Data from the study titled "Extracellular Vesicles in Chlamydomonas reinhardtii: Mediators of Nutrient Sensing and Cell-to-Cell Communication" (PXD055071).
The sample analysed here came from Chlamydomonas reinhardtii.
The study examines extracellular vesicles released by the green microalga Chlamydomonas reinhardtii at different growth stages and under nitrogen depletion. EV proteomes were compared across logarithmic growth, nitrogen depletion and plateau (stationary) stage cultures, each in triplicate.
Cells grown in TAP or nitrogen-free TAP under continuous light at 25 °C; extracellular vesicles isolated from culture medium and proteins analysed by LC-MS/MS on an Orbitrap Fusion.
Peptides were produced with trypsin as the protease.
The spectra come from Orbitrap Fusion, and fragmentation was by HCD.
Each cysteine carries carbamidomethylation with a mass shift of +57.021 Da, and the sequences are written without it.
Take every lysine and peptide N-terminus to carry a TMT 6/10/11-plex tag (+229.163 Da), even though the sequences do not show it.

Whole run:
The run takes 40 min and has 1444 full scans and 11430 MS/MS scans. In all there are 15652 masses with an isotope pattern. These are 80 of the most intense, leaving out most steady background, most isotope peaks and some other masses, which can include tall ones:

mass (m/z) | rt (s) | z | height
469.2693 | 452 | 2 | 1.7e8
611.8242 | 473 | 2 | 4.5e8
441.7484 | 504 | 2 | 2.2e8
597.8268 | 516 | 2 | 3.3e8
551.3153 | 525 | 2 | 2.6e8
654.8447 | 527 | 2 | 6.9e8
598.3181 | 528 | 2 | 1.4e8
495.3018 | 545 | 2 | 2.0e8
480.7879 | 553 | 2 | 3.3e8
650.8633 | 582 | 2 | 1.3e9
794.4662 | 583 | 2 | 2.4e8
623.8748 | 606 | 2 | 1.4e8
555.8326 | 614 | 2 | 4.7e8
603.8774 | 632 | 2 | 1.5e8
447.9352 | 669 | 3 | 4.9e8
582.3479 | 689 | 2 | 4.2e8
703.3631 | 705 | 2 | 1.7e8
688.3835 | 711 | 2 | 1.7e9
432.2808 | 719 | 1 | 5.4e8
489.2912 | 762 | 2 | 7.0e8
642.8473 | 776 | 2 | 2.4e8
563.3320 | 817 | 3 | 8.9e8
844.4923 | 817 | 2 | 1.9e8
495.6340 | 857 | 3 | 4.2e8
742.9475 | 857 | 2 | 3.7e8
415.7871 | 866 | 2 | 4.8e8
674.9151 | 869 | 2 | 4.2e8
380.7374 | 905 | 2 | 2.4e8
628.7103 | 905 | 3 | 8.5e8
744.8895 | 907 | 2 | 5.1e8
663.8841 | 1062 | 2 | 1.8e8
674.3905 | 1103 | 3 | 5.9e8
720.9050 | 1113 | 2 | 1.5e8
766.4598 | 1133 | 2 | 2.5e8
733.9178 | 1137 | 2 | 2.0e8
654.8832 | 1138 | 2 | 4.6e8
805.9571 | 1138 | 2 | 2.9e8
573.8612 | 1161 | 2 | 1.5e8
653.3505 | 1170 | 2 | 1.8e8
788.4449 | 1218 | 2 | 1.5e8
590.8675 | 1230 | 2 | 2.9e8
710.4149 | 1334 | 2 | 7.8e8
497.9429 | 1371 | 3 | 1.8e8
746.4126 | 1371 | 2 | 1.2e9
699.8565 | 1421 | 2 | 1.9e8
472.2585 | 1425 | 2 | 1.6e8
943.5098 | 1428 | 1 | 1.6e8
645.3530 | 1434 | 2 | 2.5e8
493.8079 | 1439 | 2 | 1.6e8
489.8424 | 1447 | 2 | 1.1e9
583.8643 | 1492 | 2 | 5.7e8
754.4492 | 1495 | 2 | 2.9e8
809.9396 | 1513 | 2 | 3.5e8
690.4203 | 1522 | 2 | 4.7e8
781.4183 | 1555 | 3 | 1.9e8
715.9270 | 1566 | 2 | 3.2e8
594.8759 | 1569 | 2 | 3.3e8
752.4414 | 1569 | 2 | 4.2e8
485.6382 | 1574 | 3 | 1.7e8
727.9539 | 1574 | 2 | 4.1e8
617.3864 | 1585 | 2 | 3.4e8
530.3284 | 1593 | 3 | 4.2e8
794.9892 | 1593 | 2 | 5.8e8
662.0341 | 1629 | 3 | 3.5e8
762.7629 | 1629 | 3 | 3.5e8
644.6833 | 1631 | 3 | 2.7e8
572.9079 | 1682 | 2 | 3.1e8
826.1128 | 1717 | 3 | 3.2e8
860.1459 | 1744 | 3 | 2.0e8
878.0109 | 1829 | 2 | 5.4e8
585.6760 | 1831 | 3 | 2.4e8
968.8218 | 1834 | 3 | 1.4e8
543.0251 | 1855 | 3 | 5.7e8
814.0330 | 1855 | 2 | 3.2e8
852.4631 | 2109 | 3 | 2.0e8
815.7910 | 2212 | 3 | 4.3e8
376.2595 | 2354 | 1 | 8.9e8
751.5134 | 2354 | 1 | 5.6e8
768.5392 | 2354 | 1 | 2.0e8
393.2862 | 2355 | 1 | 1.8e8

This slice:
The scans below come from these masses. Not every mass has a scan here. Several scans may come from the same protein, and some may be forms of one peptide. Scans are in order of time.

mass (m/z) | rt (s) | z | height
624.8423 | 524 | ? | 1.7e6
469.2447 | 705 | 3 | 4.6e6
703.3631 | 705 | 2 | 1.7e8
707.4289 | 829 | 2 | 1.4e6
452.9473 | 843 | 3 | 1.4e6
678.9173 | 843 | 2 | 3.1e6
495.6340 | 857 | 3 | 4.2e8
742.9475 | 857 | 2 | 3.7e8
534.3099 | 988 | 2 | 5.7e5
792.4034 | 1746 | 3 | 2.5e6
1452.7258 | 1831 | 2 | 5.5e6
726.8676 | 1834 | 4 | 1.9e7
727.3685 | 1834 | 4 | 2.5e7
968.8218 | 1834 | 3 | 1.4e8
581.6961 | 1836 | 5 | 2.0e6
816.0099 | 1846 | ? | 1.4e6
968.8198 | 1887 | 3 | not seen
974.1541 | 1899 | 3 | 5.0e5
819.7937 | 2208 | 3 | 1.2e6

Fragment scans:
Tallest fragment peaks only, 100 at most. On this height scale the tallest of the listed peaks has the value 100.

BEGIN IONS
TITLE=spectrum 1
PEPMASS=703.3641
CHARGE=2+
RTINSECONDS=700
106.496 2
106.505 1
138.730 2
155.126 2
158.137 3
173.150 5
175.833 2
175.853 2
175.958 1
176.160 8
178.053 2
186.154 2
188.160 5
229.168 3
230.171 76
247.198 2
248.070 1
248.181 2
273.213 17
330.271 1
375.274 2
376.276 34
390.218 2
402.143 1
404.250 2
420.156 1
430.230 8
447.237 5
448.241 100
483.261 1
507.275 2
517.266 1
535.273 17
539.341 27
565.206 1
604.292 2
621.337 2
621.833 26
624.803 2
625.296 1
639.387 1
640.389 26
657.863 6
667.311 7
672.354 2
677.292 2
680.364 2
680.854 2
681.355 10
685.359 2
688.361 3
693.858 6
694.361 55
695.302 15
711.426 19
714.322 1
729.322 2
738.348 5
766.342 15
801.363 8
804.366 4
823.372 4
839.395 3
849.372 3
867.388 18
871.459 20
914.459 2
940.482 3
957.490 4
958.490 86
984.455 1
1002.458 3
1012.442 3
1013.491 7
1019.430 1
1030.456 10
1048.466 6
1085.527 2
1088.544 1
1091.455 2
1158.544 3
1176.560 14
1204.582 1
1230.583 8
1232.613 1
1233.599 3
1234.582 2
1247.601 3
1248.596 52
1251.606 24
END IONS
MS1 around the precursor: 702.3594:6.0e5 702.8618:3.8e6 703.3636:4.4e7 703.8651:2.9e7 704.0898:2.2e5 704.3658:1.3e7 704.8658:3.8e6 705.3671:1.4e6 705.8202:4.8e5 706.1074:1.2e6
Rank 1: W(diox)SCATYK (confidence 0.90)
Protein: Cell wall glycoprotein GP2 (gp2, A1KR25)
What each peak is: 230.17 tag ion, 248.07 internal-SC, 376.28 y1, 420.16 internal-SCAT, 448.24 b1, 507.28 a2, 517.27 b2-H2O, 535.27 b2, 539.34 y2, 640.39 y3, 667.31 a3, 677.29 b3-H2O, 694.36 p-H2O++, 695.30 b3, 711.43 y4, 738.35 a4, 766.34 b4, 839.40 a5, 849.37 b5-H2O, 867.39 b5, 871.46 y5, 940.48 y6-H2O, 958.49 y6, 1002.46 a6, 1012.44 b6-H2O, 1030.46 b6

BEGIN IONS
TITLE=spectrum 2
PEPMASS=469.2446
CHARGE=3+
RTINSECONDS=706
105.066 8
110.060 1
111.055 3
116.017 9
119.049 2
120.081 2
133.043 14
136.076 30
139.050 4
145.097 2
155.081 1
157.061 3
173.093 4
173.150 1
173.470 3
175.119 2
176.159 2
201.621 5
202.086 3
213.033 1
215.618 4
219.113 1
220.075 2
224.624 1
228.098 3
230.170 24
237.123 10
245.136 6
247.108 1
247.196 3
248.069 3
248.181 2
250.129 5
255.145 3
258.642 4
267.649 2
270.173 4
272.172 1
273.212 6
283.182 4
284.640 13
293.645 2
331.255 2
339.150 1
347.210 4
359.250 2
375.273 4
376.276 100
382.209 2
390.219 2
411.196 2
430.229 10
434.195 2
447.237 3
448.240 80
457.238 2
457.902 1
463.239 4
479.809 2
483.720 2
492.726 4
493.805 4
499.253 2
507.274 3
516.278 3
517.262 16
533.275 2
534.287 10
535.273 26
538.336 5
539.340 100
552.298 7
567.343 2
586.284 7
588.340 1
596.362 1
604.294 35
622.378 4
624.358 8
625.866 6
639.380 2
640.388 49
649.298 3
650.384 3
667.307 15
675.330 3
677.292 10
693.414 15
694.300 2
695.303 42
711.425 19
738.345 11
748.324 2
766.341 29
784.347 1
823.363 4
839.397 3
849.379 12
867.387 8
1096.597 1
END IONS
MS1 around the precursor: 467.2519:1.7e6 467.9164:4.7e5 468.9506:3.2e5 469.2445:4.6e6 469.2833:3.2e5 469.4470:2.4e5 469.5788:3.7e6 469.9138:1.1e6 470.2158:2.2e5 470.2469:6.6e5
Same neutral mass as scan 1, at another charge and at about the same time. The peaks in common include that scan's b2, b3, b4, b5, y1, y2, y3 and y4.
Rank 1: W(diox)SCATYK (confidence 0.90)
Protein: Cell wall glycoprotein GP2 (gp2, A1KR25)
What each peak is: 133.04 imm C(cam), 136.08 imm Y, 145.10 internal-AT-CO, 155.08 internal-AT-H2O, 173.09 internal-AT, 220.08 internal-SC-CO, 230.17 tag ion, 248.07 internal-SC, 270.17 y2++, 347.21 y4-H2O++, 359.25 y1-NH3, 376.28 y1, 448.24 b1, 463.24 p-H2O+++, 507.27 a2, 517.26 b2-H2O, 535.27 b2, 539.34 y2, 622.38 y3-H2O, 640.39 y3, 667.31 a3, 677.29 b3-H2O, 693.41 y4-H2O, 695.30 b3, 711.43 y4, 738.35 a4, 748.32 b4-H2O, 766.34 b4, 839.40 a5, 849.38 b5-H2O, 867.39 b5

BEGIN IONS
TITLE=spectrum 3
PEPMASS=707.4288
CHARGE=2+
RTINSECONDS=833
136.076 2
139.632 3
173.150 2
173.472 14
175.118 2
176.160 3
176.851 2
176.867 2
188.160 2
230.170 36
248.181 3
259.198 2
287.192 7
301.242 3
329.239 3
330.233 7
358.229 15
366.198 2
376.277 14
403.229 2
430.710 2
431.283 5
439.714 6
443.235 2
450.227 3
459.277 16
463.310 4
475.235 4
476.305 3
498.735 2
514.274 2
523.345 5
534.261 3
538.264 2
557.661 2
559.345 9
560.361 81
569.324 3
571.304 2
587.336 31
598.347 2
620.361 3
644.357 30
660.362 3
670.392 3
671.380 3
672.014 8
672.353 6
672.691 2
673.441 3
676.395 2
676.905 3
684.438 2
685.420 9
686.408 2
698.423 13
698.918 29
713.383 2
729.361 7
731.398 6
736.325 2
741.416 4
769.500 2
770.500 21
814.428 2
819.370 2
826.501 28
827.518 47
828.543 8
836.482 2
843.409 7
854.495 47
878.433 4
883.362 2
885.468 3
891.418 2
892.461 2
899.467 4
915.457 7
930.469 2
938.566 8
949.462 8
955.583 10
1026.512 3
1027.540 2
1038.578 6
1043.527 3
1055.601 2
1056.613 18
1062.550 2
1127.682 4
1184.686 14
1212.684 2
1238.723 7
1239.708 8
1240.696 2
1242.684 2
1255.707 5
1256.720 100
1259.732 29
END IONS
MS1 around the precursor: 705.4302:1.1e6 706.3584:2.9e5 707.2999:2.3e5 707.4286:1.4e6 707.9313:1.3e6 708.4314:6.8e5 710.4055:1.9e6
Rank 1: GATQGPLPSK (confidence 0.99)
Protein: Cell wall glycoprotein GP2 (gp2, A1KR25)
What each peak is: 230.17 tag ion, 259.20 a1, 287.19 b1, 330.23 a2, 358.23 b2, 376.28 y1, 431.28 a3, 459.28 b3, 463.31 y2, 559.35 a4, 560.36 y3, 569.32 b4-H2O, 587.34 b4, 644.36 b5, 673.44 y4, 698.42 p-H2O++, 698.92 p-NH3++, 741.42 b6, 770.50 y5, 826.50 a7, 827.52 y6, 836.48 b7-H2O, 854.50 b7, 955.58 y7, 1038.58 b9

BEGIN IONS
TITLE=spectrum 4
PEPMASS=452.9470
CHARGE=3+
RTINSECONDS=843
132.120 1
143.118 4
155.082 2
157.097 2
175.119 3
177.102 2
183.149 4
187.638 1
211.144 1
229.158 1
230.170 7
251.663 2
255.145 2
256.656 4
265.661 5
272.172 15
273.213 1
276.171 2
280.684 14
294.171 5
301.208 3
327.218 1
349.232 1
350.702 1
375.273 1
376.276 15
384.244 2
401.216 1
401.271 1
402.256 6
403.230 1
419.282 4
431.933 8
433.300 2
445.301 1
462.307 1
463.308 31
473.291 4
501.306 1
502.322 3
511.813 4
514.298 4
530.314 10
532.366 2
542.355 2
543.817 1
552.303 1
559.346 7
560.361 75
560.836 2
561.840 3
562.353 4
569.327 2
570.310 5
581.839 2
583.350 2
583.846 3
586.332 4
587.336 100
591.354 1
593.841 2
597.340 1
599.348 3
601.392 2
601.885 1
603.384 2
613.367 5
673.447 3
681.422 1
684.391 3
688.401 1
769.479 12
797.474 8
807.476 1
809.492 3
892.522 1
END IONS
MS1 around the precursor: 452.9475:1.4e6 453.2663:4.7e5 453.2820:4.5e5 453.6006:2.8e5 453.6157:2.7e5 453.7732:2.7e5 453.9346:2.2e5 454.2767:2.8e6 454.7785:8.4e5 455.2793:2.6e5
Compared with scan 3, the neutral mass is about 57.02 Da lighter. The peaks in common include that scan's y1, y2, y3 and y4. Moved by the same mass: scan 3's b2 to 301.21 (b1 here), b3 to 402.26 (b2 here), b4 to 530.31 (b3 here), b5 to 587.34 (b4 here), b6 to 684.39 (b5 here).
Rank 1: ATQGPLPSK (confidence 0.99)
Protein: Cell wall glycoprotein GP2 (gp2, A1KR25)
What each peak is: 155.08 internal-GP, 183.15 internal-PL-CO, 211.14 internal-PL, 230.17 tag ion, 272.17 y3-NH3++, 273.21 a1, 280.68 y3++, 301.21 b1, 376.28 y1, 384.24 b2-H2O, 402.26 b2, 445.30 y2-H2O, 463.31 y2, 502.32 a3, 530.31 b3, 542.36 y3-H2O, 560.36 y3, 569.33 b4-H2O, 570.31 b4-NH3, 587.34 b4, 673.45 y4, 684.39 b5, 769.48 a6, 797.47 b6

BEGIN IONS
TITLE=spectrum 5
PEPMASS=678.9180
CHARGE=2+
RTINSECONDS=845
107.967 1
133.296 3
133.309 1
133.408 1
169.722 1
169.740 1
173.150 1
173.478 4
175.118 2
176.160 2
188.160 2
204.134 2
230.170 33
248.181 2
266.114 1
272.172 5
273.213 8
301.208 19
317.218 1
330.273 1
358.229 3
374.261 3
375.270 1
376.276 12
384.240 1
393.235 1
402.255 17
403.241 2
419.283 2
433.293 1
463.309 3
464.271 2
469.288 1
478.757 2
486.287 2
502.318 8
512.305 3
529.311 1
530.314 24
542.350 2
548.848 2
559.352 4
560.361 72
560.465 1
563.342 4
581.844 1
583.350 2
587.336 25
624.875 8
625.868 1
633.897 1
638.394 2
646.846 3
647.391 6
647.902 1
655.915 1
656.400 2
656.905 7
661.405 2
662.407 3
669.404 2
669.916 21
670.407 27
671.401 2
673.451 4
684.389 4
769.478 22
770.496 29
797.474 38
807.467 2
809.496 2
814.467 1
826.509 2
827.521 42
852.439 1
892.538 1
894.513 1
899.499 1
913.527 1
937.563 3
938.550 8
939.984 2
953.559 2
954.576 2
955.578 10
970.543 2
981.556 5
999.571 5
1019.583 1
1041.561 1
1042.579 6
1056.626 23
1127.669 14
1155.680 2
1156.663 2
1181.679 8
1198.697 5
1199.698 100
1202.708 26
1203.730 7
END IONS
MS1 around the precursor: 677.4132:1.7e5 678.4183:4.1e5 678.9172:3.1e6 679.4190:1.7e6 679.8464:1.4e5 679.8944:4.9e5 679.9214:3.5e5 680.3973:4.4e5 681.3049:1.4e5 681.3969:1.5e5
Same neutral mass as scan 4, at another charge and at about the same time. Recurring here: scan 4's b3, b4, b5, b6, y1, y2, y3 and y4.
Rank 1: ATQGPLPSK (confidence 0.99)
Protein: Cell wall glycoprotein GP2 (gp2, A1KR25)
What each peak is: 230.17 tag ion, 273.21 a1, 301.21 b1, 374.26 a2, 376.28 y1, 402.26 b2, 463.31 y2, 469.29 y7-H2O++, 502.32 a3, 512.31 b3-H2O, 530.31 b3, 542.35 y3-H2O, 560.36 y3, 587.34 b4, 669.92 p-H2O++, 670.41 p-NH3++, 673.45 y4, 684.39 b5, 769.48 a6, 770.50 y5, 797.47 b6, 827.52 y6, 937.56 y7-H2O, 938.55 y7-NH3, 953.56 a8, 955.58 y7, 981.56 b8, 1056.63 y8

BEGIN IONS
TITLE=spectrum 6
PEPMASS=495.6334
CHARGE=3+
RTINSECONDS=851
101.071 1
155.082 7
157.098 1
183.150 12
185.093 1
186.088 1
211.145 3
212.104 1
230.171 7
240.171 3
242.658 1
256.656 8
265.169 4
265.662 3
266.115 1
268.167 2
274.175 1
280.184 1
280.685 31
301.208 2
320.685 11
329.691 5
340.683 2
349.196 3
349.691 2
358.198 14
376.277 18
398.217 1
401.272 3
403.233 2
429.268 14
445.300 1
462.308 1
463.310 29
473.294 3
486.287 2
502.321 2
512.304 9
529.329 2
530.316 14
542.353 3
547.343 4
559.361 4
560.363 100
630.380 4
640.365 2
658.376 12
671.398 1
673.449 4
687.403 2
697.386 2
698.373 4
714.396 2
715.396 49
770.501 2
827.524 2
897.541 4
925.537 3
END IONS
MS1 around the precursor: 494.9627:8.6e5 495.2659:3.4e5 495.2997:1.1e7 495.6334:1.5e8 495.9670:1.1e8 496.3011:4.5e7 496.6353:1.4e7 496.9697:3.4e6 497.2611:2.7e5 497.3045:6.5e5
Against scan 3, the neutral mass is about 71.04 Da heavier. Recurring here: that scan's y1, y2, y3, y4, y5 and y6. Moved by the same mass: that scan's b2 to 429.27 (b3 here), b3 to 530.32 (b4 here), b4 to 658.38 (b5 here), b5 to 715.40 (b6 here), b7 to 925.54 (b8 here).
Rank 1: AGATQGPLPSK (confidence 0.99)
Protein: Cell wall glycoprotein GP2 (gp2, A1KR25)
What each peak is: 101.07 imm Q, 155.08 internal-GP, 157.10 internal-PS-CO, 183.15 internal-PL-CO, 185.09 internal-PS, 186.09 internal-QG, 211.15 internal-PL, 230.17 tag ion, 268.17 internal-GPL, 280.69 y3++, 301.21 b1, 376.28 y1, 401.27 a3, 429.27 b3, 445.30 y2-H2O, 463.31 y2, 502.32 a4, 512.30 b4-H2O, 530.32 b4, 542.35 y3-H2O, 560.36 y3, 630.38 a5, 640.37 b5-H2O, 658.38 b5, 673.45 y4, 687.40 a6, 697.39 b6-H2O, 698.37 b6-NH3, 715.40 b6, 770.50 y5, 827.52 y6, 897.54 a8, 925.54 b8

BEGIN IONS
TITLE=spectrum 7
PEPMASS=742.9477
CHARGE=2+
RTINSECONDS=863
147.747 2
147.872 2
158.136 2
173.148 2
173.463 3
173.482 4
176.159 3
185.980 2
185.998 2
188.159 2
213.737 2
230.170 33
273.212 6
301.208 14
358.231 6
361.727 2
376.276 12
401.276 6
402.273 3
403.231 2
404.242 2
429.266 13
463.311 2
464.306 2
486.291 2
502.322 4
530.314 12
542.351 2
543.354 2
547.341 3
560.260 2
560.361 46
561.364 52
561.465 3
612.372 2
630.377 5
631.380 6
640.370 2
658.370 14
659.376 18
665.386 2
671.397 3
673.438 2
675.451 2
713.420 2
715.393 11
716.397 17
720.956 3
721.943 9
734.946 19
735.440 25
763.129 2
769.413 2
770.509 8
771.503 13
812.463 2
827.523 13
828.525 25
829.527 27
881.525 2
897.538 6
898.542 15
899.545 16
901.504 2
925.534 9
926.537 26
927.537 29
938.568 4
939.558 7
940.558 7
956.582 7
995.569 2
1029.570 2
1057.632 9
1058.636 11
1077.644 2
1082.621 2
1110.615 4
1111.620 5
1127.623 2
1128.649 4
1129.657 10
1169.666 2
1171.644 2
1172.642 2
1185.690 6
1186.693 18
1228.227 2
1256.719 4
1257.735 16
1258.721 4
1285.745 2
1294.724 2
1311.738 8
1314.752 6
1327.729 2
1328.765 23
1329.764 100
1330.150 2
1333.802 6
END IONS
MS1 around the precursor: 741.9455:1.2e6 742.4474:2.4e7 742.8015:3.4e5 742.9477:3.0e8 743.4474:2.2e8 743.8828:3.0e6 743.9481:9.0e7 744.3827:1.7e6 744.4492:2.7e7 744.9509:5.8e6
The same neutral mass as scan 6, in a different charge state and at about the same time. Recurring here: scan 6's b6, b8, y1, y2, y3, y4, y5 and y6.
Rank 1: AGATQGPLPSK (confidence 0.99)
Protein: Cell wall glycoprotein GP2 (gp2, A1KR25)
What each peak is: 230.17 tag ion, 273.21 a1, 301.21 b1, 358.23 b2, 376.28 y1, 401.28 a3, 429.27 b3, 463.31 y2, 502.32 a4, 530.31 b4, 542.35 y3-H2O, 560.36 y3, 630.38 a5, 640.37 b5-H2O, 658.37 b5, 673.44 y4, 715.39 b6, 770.51 y5, 827.52 y6, 897.54 a8, 925.53 b8, 938.57 y7-NH3

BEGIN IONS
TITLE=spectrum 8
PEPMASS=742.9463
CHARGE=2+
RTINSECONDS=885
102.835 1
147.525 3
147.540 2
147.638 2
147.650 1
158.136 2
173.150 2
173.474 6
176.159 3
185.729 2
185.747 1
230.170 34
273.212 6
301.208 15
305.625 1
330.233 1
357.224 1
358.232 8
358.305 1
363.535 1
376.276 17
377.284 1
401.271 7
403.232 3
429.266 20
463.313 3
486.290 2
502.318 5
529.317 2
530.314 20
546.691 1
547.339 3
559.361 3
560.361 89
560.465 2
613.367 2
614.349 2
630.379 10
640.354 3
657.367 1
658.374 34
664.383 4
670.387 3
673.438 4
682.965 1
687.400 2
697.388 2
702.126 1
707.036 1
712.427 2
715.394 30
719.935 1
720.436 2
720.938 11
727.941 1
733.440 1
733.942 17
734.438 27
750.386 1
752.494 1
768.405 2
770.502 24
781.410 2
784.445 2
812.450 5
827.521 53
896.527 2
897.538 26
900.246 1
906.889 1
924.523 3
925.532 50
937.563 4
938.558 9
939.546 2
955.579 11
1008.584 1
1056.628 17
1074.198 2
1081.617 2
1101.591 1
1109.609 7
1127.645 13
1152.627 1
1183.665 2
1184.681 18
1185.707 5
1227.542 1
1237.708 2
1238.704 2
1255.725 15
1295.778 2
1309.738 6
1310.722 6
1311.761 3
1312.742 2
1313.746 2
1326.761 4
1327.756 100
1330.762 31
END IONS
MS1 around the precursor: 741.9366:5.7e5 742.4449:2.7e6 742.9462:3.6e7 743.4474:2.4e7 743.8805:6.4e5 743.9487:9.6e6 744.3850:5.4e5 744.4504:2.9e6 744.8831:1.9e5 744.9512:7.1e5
Same neutral mass as scan 6, at another charge. The peaks in common include scan 6's b5, b6, b8, y1, y2, y3, y5 and y6.
Rank 1: AGATQGPLPSK (confidence 0.99)
Protein: Cell wall glycoprotein GP2 (gp2, A1KR25)
What each peak is: 230.17 tag ion, 273.21 a1, 301.21 b1, 330.23 a2, 358.23 b2, 376.28 y1, 401.27 a3, 429.27 b3, 463.31 y2, 502.32 a4, 530.31 b4, 560.36 y3, 630.38 a5, 658.37 b5, 687.40 a6, 697.39 b6-H2O, 715.39 b6, 733.94 p-H2O++, 734.44 p-NH3++, 752.49 y5-H2O, 770.50 y5, 812.45 b7, 827.52 y6, 897.54 a8, 925.53 b8, 937.56 y7-H2O, 938.56 y7-NH3, 955.58 y7, 1056.63 y8, 1081.62 a10, 1109.61 b10, 1184.68 y10

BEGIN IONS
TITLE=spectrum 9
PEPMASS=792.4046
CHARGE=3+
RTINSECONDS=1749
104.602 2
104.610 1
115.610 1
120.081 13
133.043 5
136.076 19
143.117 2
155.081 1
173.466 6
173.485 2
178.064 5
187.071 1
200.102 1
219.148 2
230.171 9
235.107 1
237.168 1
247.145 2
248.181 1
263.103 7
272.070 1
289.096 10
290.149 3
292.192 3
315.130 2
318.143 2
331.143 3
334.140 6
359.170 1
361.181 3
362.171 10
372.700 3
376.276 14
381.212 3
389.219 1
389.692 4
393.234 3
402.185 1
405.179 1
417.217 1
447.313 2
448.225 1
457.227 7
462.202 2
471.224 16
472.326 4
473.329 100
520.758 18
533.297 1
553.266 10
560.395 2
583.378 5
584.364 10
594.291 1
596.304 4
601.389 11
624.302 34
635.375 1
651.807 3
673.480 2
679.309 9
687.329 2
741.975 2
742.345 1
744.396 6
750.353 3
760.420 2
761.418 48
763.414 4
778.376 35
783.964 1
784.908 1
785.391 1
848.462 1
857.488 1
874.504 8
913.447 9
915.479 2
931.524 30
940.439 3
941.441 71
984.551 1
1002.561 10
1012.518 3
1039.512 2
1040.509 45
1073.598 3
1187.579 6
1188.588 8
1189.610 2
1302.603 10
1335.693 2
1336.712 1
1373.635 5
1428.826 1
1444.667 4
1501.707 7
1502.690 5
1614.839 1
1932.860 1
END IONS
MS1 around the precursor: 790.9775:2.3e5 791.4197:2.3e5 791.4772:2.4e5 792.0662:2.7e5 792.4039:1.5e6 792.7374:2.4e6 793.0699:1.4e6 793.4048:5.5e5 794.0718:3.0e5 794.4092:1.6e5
Rank 1: YCAPGYVFDAAGICQPK (confidence 0.99)
Protein: Cell wall glycoprotein GP2 (gp2, A1KR25)
What each peak is: 120.08 imm F, 133.04 imm C(cam), 136.08 imm Y, 155.08 internal-PG, 187.07 internal-DA, 200.10 internal-AAG, 219.15 internal-VF-CO, 230.17 tag ion, 235.11 internal-FD-CO, 237.17 y2++, 247.15 internal-VF, 263.10 internal-FD, 289.10 internal-CQ, 315.13 internal-DAAG, 318.14 internal-PGY, 331.14 internal-GIC, 334.14 internal-FDA, 362.17 internal-VFD, 372.70 y4-NH3++, 376.28 y1, 381.21 y4++, 393.23 b1, 405.18 internal-FDAA, 473.33 y2, 553.27 b2, 583.38 y3-H2O, 584.36 y3-NH3, 596.30 a3, 601.39 y3, 624.30 b3, 679.31 internal-PGYVFD, 744.40 y4-NH3, 761.42 y4, 778.38 b5, 874.50 y5, 913.45 a6, 931.52 y6, 941.44 b6, 1002.56 y7, 1012.52 a7, 1040.51 b7, 1073.60 y8, 1187.58 b8, 1188.59 b8 isotope, 1302.60 b9, 1335.69 y10, 1373.64 b10, 1444.67 b11, 1501.71 b12

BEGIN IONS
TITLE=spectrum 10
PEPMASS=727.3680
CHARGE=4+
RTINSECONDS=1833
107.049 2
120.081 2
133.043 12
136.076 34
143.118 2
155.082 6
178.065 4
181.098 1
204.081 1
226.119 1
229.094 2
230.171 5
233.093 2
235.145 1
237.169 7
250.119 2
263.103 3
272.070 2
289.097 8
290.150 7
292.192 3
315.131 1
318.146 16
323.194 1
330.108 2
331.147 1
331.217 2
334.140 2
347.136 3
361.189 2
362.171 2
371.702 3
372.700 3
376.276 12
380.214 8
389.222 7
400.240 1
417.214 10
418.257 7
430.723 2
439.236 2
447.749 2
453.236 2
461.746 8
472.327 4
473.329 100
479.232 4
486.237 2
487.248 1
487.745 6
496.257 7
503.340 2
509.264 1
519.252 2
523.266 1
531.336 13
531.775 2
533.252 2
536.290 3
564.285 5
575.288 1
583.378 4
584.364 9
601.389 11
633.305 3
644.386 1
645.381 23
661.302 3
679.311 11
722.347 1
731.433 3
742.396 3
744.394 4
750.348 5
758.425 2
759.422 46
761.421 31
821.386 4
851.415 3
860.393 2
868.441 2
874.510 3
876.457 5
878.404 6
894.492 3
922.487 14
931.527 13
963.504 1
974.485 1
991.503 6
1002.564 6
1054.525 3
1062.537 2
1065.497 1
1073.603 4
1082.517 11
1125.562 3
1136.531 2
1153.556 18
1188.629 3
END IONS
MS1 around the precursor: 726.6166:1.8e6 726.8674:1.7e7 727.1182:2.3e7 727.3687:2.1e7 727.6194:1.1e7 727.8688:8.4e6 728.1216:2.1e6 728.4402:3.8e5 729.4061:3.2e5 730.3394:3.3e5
Rank 1: TSLNNYCAPGYVFDAAGICQPK isolated at M+2 (confidence 0.99)
Protein: Cell wall glycoprotein GP2 (gp2, A1KR25)
What each peak is: 120.08 imm F, 133.04 imm C(cam), 136.08 imm Y, 155.08 internal-PG, 226.12 internal-QP, 229.09 internal-NN, 230.17 tag ion, 237.17 y2++, 263.10 internal-FD, 289.10 internal-CQ, 315.13 internal-DAAG, 318.15 internal-PGY, 331.15 internal-GIC, 331.22 b1, 334.14 internal-FDA, 362.17 internal-VFD, 372.70 y4-NH3++, 376.28 y1, 400.24 b2-H2O, 417.21 internal-PGYV, 473.33 y2, 503.34 a3, 531.34 b3, 564.29 internal-PGYVF, 583.38 y3-H2O, 584.36 y3-NH3, 601.39 y3, 645.38 b4, 679.31 internal-PGYVFD, 731.43 a5, 742.40 b5-NH3, 744.39 y4-NH3, 759.42 b5, 761.42 y4, 874.51 y5, 876.46 y14++, 894.49 a6, 922.49 b6, 931.53 y6, 1002.56 y7, 1054.53 a7, 1065.50 b7-NH3, 1073.60 y8, 1082.52 b7, 1125.56 a8, 1136.53 b8-NH3, 1153.56 b8, 1188.63 y9

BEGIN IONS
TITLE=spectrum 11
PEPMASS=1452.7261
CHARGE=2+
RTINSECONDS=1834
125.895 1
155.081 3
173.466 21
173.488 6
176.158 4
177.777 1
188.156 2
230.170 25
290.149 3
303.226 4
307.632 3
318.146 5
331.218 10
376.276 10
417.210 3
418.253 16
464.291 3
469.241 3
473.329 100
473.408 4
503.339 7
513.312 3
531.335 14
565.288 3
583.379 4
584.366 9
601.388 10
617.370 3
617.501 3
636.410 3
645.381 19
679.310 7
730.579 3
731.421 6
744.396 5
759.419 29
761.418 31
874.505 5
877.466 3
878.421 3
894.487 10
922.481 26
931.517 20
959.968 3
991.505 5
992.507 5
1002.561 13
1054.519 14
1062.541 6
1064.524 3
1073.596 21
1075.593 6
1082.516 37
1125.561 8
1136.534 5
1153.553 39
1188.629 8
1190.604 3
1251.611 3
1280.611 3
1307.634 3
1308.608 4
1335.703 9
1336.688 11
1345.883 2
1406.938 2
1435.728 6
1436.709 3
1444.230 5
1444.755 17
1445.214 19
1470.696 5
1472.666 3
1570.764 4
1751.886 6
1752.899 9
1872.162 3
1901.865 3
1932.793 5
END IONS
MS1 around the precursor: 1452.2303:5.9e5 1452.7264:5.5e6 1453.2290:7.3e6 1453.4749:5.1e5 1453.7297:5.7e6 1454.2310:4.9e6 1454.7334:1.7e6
Against scan 9, the neutral mass is about 529.25 Da heavier. Shared peaks include scan 9's y2, y3, y4, y5, y6, y7, y8 and y10. Moved by the same mass: scan 9's b1 to 922.48 (b6 here), b2 to 1082.52 (b7 here), b3 to 1153.55 (b8 here), b5 to 1307.63 (b10 here), b6 to 1470.70 (b11 here).
Rank 1: TSLNNYCAPGYVFDAAGICQPK (confidence 0.99)
Protein: Cell wall glycoprotein GP2 (gp2, A1KR25)
What each peak is: 155.08 internal-PG, 230.17 tag ion, 303.23 a1, 318.15 internal-PGY, 331.22 b1, 376.28 y1, 418.25 b2, 473.33 y2, 503.34 a3, 531.34 b3, 583.38 y3-H2O, 584.37 y3-NH3, 601.39 y3, 645.38 b4, 679.31 internal-PGYVFD, 731.42 a5, 744.40 y4-NH3, 759.42 b5, 761.42 y4, 874.51 y5, 894.49 a6, 922.48 b6, 931.52 y6, 1002.56 y7, 1054.52 a7, 1073.60 y8, 1082.52 b7, 1125.56 a8, 1136.53 b8-NH3, 1153.55 b8, 1188.63 y9, 1307.63 b10, 1335.70 y10, 1444.23 p-NH3++, 1470.70 b11, 1751.89 y14, 1752.90 y14 isotope

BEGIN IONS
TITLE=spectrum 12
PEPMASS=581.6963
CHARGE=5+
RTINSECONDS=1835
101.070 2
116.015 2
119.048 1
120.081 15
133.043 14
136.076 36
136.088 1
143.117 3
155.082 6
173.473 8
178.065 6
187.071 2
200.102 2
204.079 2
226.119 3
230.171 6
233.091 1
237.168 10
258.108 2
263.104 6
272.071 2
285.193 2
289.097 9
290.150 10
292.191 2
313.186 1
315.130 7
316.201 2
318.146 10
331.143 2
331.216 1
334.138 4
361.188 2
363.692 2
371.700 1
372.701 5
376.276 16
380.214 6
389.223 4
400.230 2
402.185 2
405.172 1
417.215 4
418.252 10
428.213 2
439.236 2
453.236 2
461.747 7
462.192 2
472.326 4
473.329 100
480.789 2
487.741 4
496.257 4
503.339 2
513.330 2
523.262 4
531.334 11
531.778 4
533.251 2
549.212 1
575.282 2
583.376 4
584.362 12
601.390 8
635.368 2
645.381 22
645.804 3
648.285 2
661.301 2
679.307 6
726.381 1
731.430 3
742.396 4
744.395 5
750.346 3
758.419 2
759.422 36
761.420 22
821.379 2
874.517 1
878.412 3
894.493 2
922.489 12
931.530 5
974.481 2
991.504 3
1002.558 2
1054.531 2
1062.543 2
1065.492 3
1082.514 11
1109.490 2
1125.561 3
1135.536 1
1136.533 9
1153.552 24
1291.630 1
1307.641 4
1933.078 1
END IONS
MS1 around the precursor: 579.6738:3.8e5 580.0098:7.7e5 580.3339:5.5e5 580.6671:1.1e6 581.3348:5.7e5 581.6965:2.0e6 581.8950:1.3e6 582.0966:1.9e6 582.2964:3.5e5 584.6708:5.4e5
Same neutral mass as scan 11, in a different charge state and at about the same time. The peaks in common include scan 11's b10, y1, y2, y3, y4, y5, y6 and y7.
Rank 1: TSLNNYCAPGYVFDAAGICQPK (confidence 0.99)
Protein: Cell wall glycoprotein GP2 (gp2, A1KR25)
What each peak is: 101.07 imm Q, 120.08 imm F, 133.04 imm C(cam), 136.08 imm Y, 155.08 internal-PG, 187.07 internal-DA, 200.10 internal-AAG, 226.12 internal-QP, 230.17 tag ion, 237.17 y2++, 258.11 internal-DAA, 263.10 internal-FD, 289.10 internal-CQ, 313.19 internal-AAGI, 315.13 internal-DAAG, 318.15 internal-PGY, 331.14 internal-GIC, 331.22 b1, 334.14 internal-FDA, 372.70 y4-NH3++, 376.28 y1, 402.19 internal-ICQ, 417.22 internal-PGYV, 418.25 b2, 473.33 y2, 503.34 a3, 513.33 b3-H2O, 531.33 b3, 583.38 y3-H2O, 584.36 y3-NH3, 601.39 y3, 645.38 b4, 679.31 internal-PGYVFD, 731.43 a5, 742.40 b5-NH3, 744.40 y4-NH3, 759.42 b5, 761.42 y4, 874.52 y5, 894.49 a6, 922.49 b6, 931.53 y6, 1002.56 y7, 1065.49 b7-NH3, 1082.51 b7, 1125.56 a8, 1135.54 b8-H2O, 1136.53 b8-NH3, 1153.55 b8, 1307.64 b10

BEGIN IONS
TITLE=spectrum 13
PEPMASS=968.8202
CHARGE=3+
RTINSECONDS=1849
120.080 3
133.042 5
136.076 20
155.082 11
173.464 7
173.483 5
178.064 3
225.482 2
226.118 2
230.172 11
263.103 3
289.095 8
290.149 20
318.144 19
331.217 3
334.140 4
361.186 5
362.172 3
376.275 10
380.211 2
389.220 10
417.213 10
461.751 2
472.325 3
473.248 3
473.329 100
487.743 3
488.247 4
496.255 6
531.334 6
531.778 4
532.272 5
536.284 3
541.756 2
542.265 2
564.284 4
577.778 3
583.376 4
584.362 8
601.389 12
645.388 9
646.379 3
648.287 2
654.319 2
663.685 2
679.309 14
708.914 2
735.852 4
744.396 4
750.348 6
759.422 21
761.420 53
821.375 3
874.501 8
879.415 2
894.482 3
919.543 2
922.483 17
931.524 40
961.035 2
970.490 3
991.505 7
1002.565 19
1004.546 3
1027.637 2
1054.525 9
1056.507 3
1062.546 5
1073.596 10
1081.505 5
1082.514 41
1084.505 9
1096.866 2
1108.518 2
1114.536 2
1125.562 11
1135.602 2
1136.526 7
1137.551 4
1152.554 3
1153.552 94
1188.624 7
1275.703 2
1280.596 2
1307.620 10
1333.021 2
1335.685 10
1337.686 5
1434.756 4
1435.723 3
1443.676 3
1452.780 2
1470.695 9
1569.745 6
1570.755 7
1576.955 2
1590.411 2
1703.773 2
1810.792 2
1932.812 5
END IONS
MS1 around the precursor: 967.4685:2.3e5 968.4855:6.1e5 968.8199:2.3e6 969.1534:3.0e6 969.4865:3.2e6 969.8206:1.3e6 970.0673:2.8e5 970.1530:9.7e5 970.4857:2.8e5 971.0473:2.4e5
Same neutral mass as scan 11, at another charge and at about the same time. Shared peaks include that scan's y3, y4, y5, y6, y7, y8, y9 and y10.
Rank 1: TSLNNYCAPGYVFDAAGICQPK (confidence 0.99)
Protein: Cell wall glycoprotein GP2 (gp2, A1KR25)
What each peak is: 120.08 imm F, 133.04 imm C(cam), 136.08 imm Y, 155.08 internal-PG, 226.12 internal-QP, 230.17 tag ion, 263.10 internal-FD, 289.10 internal-CQ, 318.14 internal-PGY, 331.22 b1, 334.14 internal-FDA, 362.17 internal-VFD, 376.28 y1, 417.21 internal-PGYV, 473.33 y2, 531.33 b3, 564.28 internal-PGYVF, 583.38 y3-H2O, 584.36 y3-NH3, 601.39 y3, 679.31 internal-PGYVFD, 744.40 y4-NH3, 759.42 b5, 761.42 y4, 874.50 y5, 922.48 b6, 931.52 y6, 1002.57 y7, 1054.53 a7, 1073.60 y8, 1082.51 b7, 1125.56 a8, 1136.53 b8-NH3, 1153.55 b8, 1188.62 y9, 1307.62 b10, 1335.69 y10, 1434.76 y11, 1470.70 b11, 1569.75 b12, 1570.76 b12 isotope

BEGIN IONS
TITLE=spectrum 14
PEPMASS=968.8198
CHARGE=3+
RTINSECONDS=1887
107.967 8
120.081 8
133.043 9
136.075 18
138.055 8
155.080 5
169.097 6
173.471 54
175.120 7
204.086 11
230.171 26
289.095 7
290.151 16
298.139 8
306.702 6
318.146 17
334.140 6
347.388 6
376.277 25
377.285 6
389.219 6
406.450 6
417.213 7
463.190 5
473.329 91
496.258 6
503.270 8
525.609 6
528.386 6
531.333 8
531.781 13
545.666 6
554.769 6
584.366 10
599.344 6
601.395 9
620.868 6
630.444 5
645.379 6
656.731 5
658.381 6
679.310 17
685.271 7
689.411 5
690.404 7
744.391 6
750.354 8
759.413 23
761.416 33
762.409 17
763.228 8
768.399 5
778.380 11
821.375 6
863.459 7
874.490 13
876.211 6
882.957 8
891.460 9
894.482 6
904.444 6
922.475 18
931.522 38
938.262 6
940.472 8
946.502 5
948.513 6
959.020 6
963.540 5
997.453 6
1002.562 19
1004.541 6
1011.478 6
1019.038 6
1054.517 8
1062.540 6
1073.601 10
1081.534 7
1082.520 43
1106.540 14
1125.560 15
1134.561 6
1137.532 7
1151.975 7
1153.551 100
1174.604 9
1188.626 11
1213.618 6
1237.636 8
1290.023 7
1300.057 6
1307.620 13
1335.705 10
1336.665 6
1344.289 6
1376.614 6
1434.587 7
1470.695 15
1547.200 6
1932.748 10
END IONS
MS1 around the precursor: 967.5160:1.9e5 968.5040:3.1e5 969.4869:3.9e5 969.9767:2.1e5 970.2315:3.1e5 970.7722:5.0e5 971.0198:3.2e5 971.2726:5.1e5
Same neutral mass as scan 11, at another charge. Recurring here: scan 11's y3, y4, y5, y6, y7, y8, y9 and y10.
Rank 1: TSLNNYCAPGYVFDAAGICQPK (confidence 0.99)
Protein: Cell wall glycoprotein GP2 (gp2, A1KR25)
What each peak is: 120.08 imm F, 133.04 imm C(cam), 136.08 imm Y, 155.08 internal-PG, 169.10 internal-AP, 230.17 tag ion, 289.10 internal-CQ, 318.15 internal-PGY, 334.14 internal-FDA, 376.28 y1, 417.21 internal-PGYV, 473.33 y2, 531.33 b3, 584.37 y3-NH3, 601.40 y3, 645.38 b4, 679.31 internal-PGYVFD, 744.39 y4-NH3, 759.41 b5, 761.42 y4, 874.49 y5, 922.48 b6, 931.52 y6, 1002.56 y7, 1054.52 a7, 1073.60 y8, 1082.52 b7, 1125.56 a8, 1153.55 b8, 1188.63 y9, 1307.62 b10, 1335.71 y10, 1470.70 b11

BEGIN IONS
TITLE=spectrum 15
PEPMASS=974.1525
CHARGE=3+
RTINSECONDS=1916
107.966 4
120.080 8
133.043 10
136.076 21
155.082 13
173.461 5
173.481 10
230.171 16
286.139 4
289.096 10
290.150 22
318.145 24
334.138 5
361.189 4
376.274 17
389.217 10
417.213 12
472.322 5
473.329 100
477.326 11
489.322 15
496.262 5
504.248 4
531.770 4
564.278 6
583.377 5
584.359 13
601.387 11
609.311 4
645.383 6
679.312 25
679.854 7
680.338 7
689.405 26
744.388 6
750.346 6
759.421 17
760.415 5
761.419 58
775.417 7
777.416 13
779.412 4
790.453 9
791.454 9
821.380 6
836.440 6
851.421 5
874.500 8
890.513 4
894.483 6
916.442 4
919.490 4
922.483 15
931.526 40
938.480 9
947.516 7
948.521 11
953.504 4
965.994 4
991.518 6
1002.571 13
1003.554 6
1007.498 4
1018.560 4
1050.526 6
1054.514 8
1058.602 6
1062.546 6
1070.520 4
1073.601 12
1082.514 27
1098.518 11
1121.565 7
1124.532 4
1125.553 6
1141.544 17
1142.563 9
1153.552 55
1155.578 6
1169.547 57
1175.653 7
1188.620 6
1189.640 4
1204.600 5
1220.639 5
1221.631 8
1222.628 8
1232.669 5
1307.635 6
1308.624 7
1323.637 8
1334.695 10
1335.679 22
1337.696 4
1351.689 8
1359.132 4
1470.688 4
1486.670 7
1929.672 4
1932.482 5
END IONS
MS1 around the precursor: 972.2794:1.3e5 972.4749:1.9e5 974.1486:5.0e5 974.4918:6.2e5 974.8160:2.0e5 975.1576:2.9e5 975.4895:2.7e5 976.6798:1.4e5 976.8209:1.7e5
Compared with scan 12, the neutral mass is about 15.99 Da heavier. The peaks in common include that scan's b8, y1, y2, y3, y4, y5, y6 and y7. Moved by the same mass: scan 12's b10 to 1323.64.
Rank 1: TSLNNYCAP(ox)GYVFDAAGICQPK (confidence 0.70)
Protein: Cell wall glycoprotein GP2 (gp2, A1KR25), if the peptide is right
What each peak is: 120.08 imm F, 133.04 imm C(cam), 136.08 imm Y, 230.17 tag ion, 289.10 internal-CQ, 334.14 internal-P(ox)GY, 376.27 y1, 473.33 y2, 583.38 y3-H2O, 584.36 y3-NH3, 601.39 y3, 645.38 b4, 744.39 y4-NH3, 759.42 b5, 761.42 y4, 874.50 y5, 894.48 a6, 922.48 b6, 931.53 y6, 1002.57 y7, 1054.51 a7, 1073.60 y8, 1082.51 b7, 1125.55 a8, 1153.55 b8, 1188.62 y9, 1323.64 b10, 1335.68 y10, 1486.67 b11

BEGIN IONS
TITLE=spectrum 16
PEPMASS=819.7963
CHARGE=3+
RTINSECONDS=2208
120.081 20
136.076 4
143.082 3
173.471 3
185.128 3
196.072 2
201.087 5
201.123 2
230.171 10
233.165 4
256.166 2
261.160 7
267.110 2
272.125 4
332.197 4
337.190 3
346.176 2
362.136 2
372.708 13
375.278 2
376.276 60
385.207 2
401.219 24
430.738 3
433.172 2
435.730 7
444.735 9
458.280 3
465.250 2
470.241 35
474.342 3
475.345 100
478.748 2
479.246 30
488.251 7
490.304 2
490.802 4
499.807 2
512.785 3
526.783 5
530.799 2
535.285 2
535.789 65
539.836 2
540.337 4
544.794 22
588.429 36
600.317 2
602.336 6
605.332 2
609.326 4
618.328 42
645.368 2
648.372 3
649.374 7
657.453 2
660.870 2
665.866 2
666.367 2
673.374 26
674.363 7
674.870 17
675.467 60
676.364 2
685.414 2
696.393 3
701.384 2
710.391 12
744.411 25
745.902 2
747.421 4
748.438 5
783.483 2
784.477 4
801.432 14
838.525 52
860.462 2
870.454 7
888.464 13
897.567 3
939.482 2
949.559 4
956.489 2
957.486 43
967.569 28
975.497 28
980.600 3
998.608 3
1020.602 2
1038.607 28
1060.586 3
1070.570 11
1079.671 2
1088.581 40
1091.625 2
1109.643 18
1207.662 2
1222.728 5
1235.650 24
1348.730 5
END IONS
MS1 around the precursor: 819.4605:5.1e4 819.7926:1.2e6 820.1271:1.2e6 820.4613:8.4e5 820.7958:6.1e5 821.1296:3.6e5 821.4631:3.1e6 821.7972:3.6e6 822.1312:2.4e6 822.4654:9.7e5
Rank 1: DLSGAAGSSLFLAAEYSIVK (confidence 0.99)
Protein: Cell wall glycoprotein GP2 (gp2, A1KR25)
What each peak is: 120.08 imm F, 136.08 imm Y, 143.08 internal-AA, 185.13 internal-LA, 201.09 internal-AE, 201.12 internal-LS, 230.17 tag ion, 233.17 internal-LF-CO, 256.17 internal-LAA, 261.16 internal-LF, 272.13 internal-AAE, 332.20 internal-FLA, 376.28 y1, 385.21 internal-LAAE, 458.28 b2, 475.35 y2, 588.43 y3, 602.34 b4, 657.45 y4-H2O, 673.37 b5, 675.47 y4, 744.41 b6, 801.43 b7, 838.53 y5, 870.45 b8-H2O, 888.46 b8, 949.56 y6-H2O, 957.49 b9-H2O, 967.57 y6, 975.50 b9, 1020.60 y7-H2O, 1038.61 y7, 1060.59 a10, 1070.57 b10-H2O, 1088.58 b10, 1091.63 y8-H2O, 1109.64 y8, 1207.66 a11, 1222.73 y9, 1235.65 b11, 1348.73 b12

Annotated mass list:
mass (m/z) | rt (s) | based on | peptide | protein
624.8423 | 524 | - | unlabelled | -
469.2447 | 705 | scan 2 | W(diox)SCATYK | gp2
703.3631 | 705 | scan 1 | W(diox)SCATYK | gp2
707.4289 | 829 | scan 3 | GATQGPLPSK | gp2
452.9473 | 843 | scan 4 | ATQGPLPSK | gp2
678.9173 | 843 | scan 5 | ATQGPLPSK | gp2
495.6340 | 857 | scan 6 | AGATQGPLPSK | gp2
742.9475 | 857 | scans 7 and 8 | AGATQGPLPSK | gp2
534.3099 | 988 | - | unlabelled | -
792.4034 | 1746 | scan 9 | YCAPGYVFDAAGICQPK | gp2
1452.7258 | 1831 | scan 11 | TSLNNYCAPGYVFDAAGICQPK | gp2
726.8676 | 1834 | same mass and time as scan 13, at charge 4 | TSLNNYCAPGYVFDAAGICQPK | gp2
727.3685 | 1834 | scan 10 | TSLNNYCAPGYVFDAAGICQPK isolated at M+2 | gp2
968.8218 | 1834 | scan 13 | TSLNNYCAPGYVFDAAGICQPK | gp2
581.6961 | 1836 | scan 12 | TSLNNYCAPGYVFDAAGICQPK | gp2
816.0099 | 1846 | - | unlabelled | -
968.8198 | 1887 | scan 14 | TSLNNYCAPGYVFDAAGICQPK | gp2
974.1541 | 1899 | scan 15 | TSLNNYCAP(ox)GYVFDAAGICQPK (uncertain) | gp2, if the peptide is right
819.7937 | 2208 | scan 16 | DLSGAAGSSLFLAAEYSIVK | gp2

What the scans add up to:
- Scans 1, 2, 3, 4, 5, 6, 7, 8, 9, 10, 11, 12, 13, 14 and 16: 7 peptides of Cell wall glycoprotein GP2 (gp2, A1KR25). These scans cover residues 171-230 of its 1226 residues. Scan 15 may belong here too.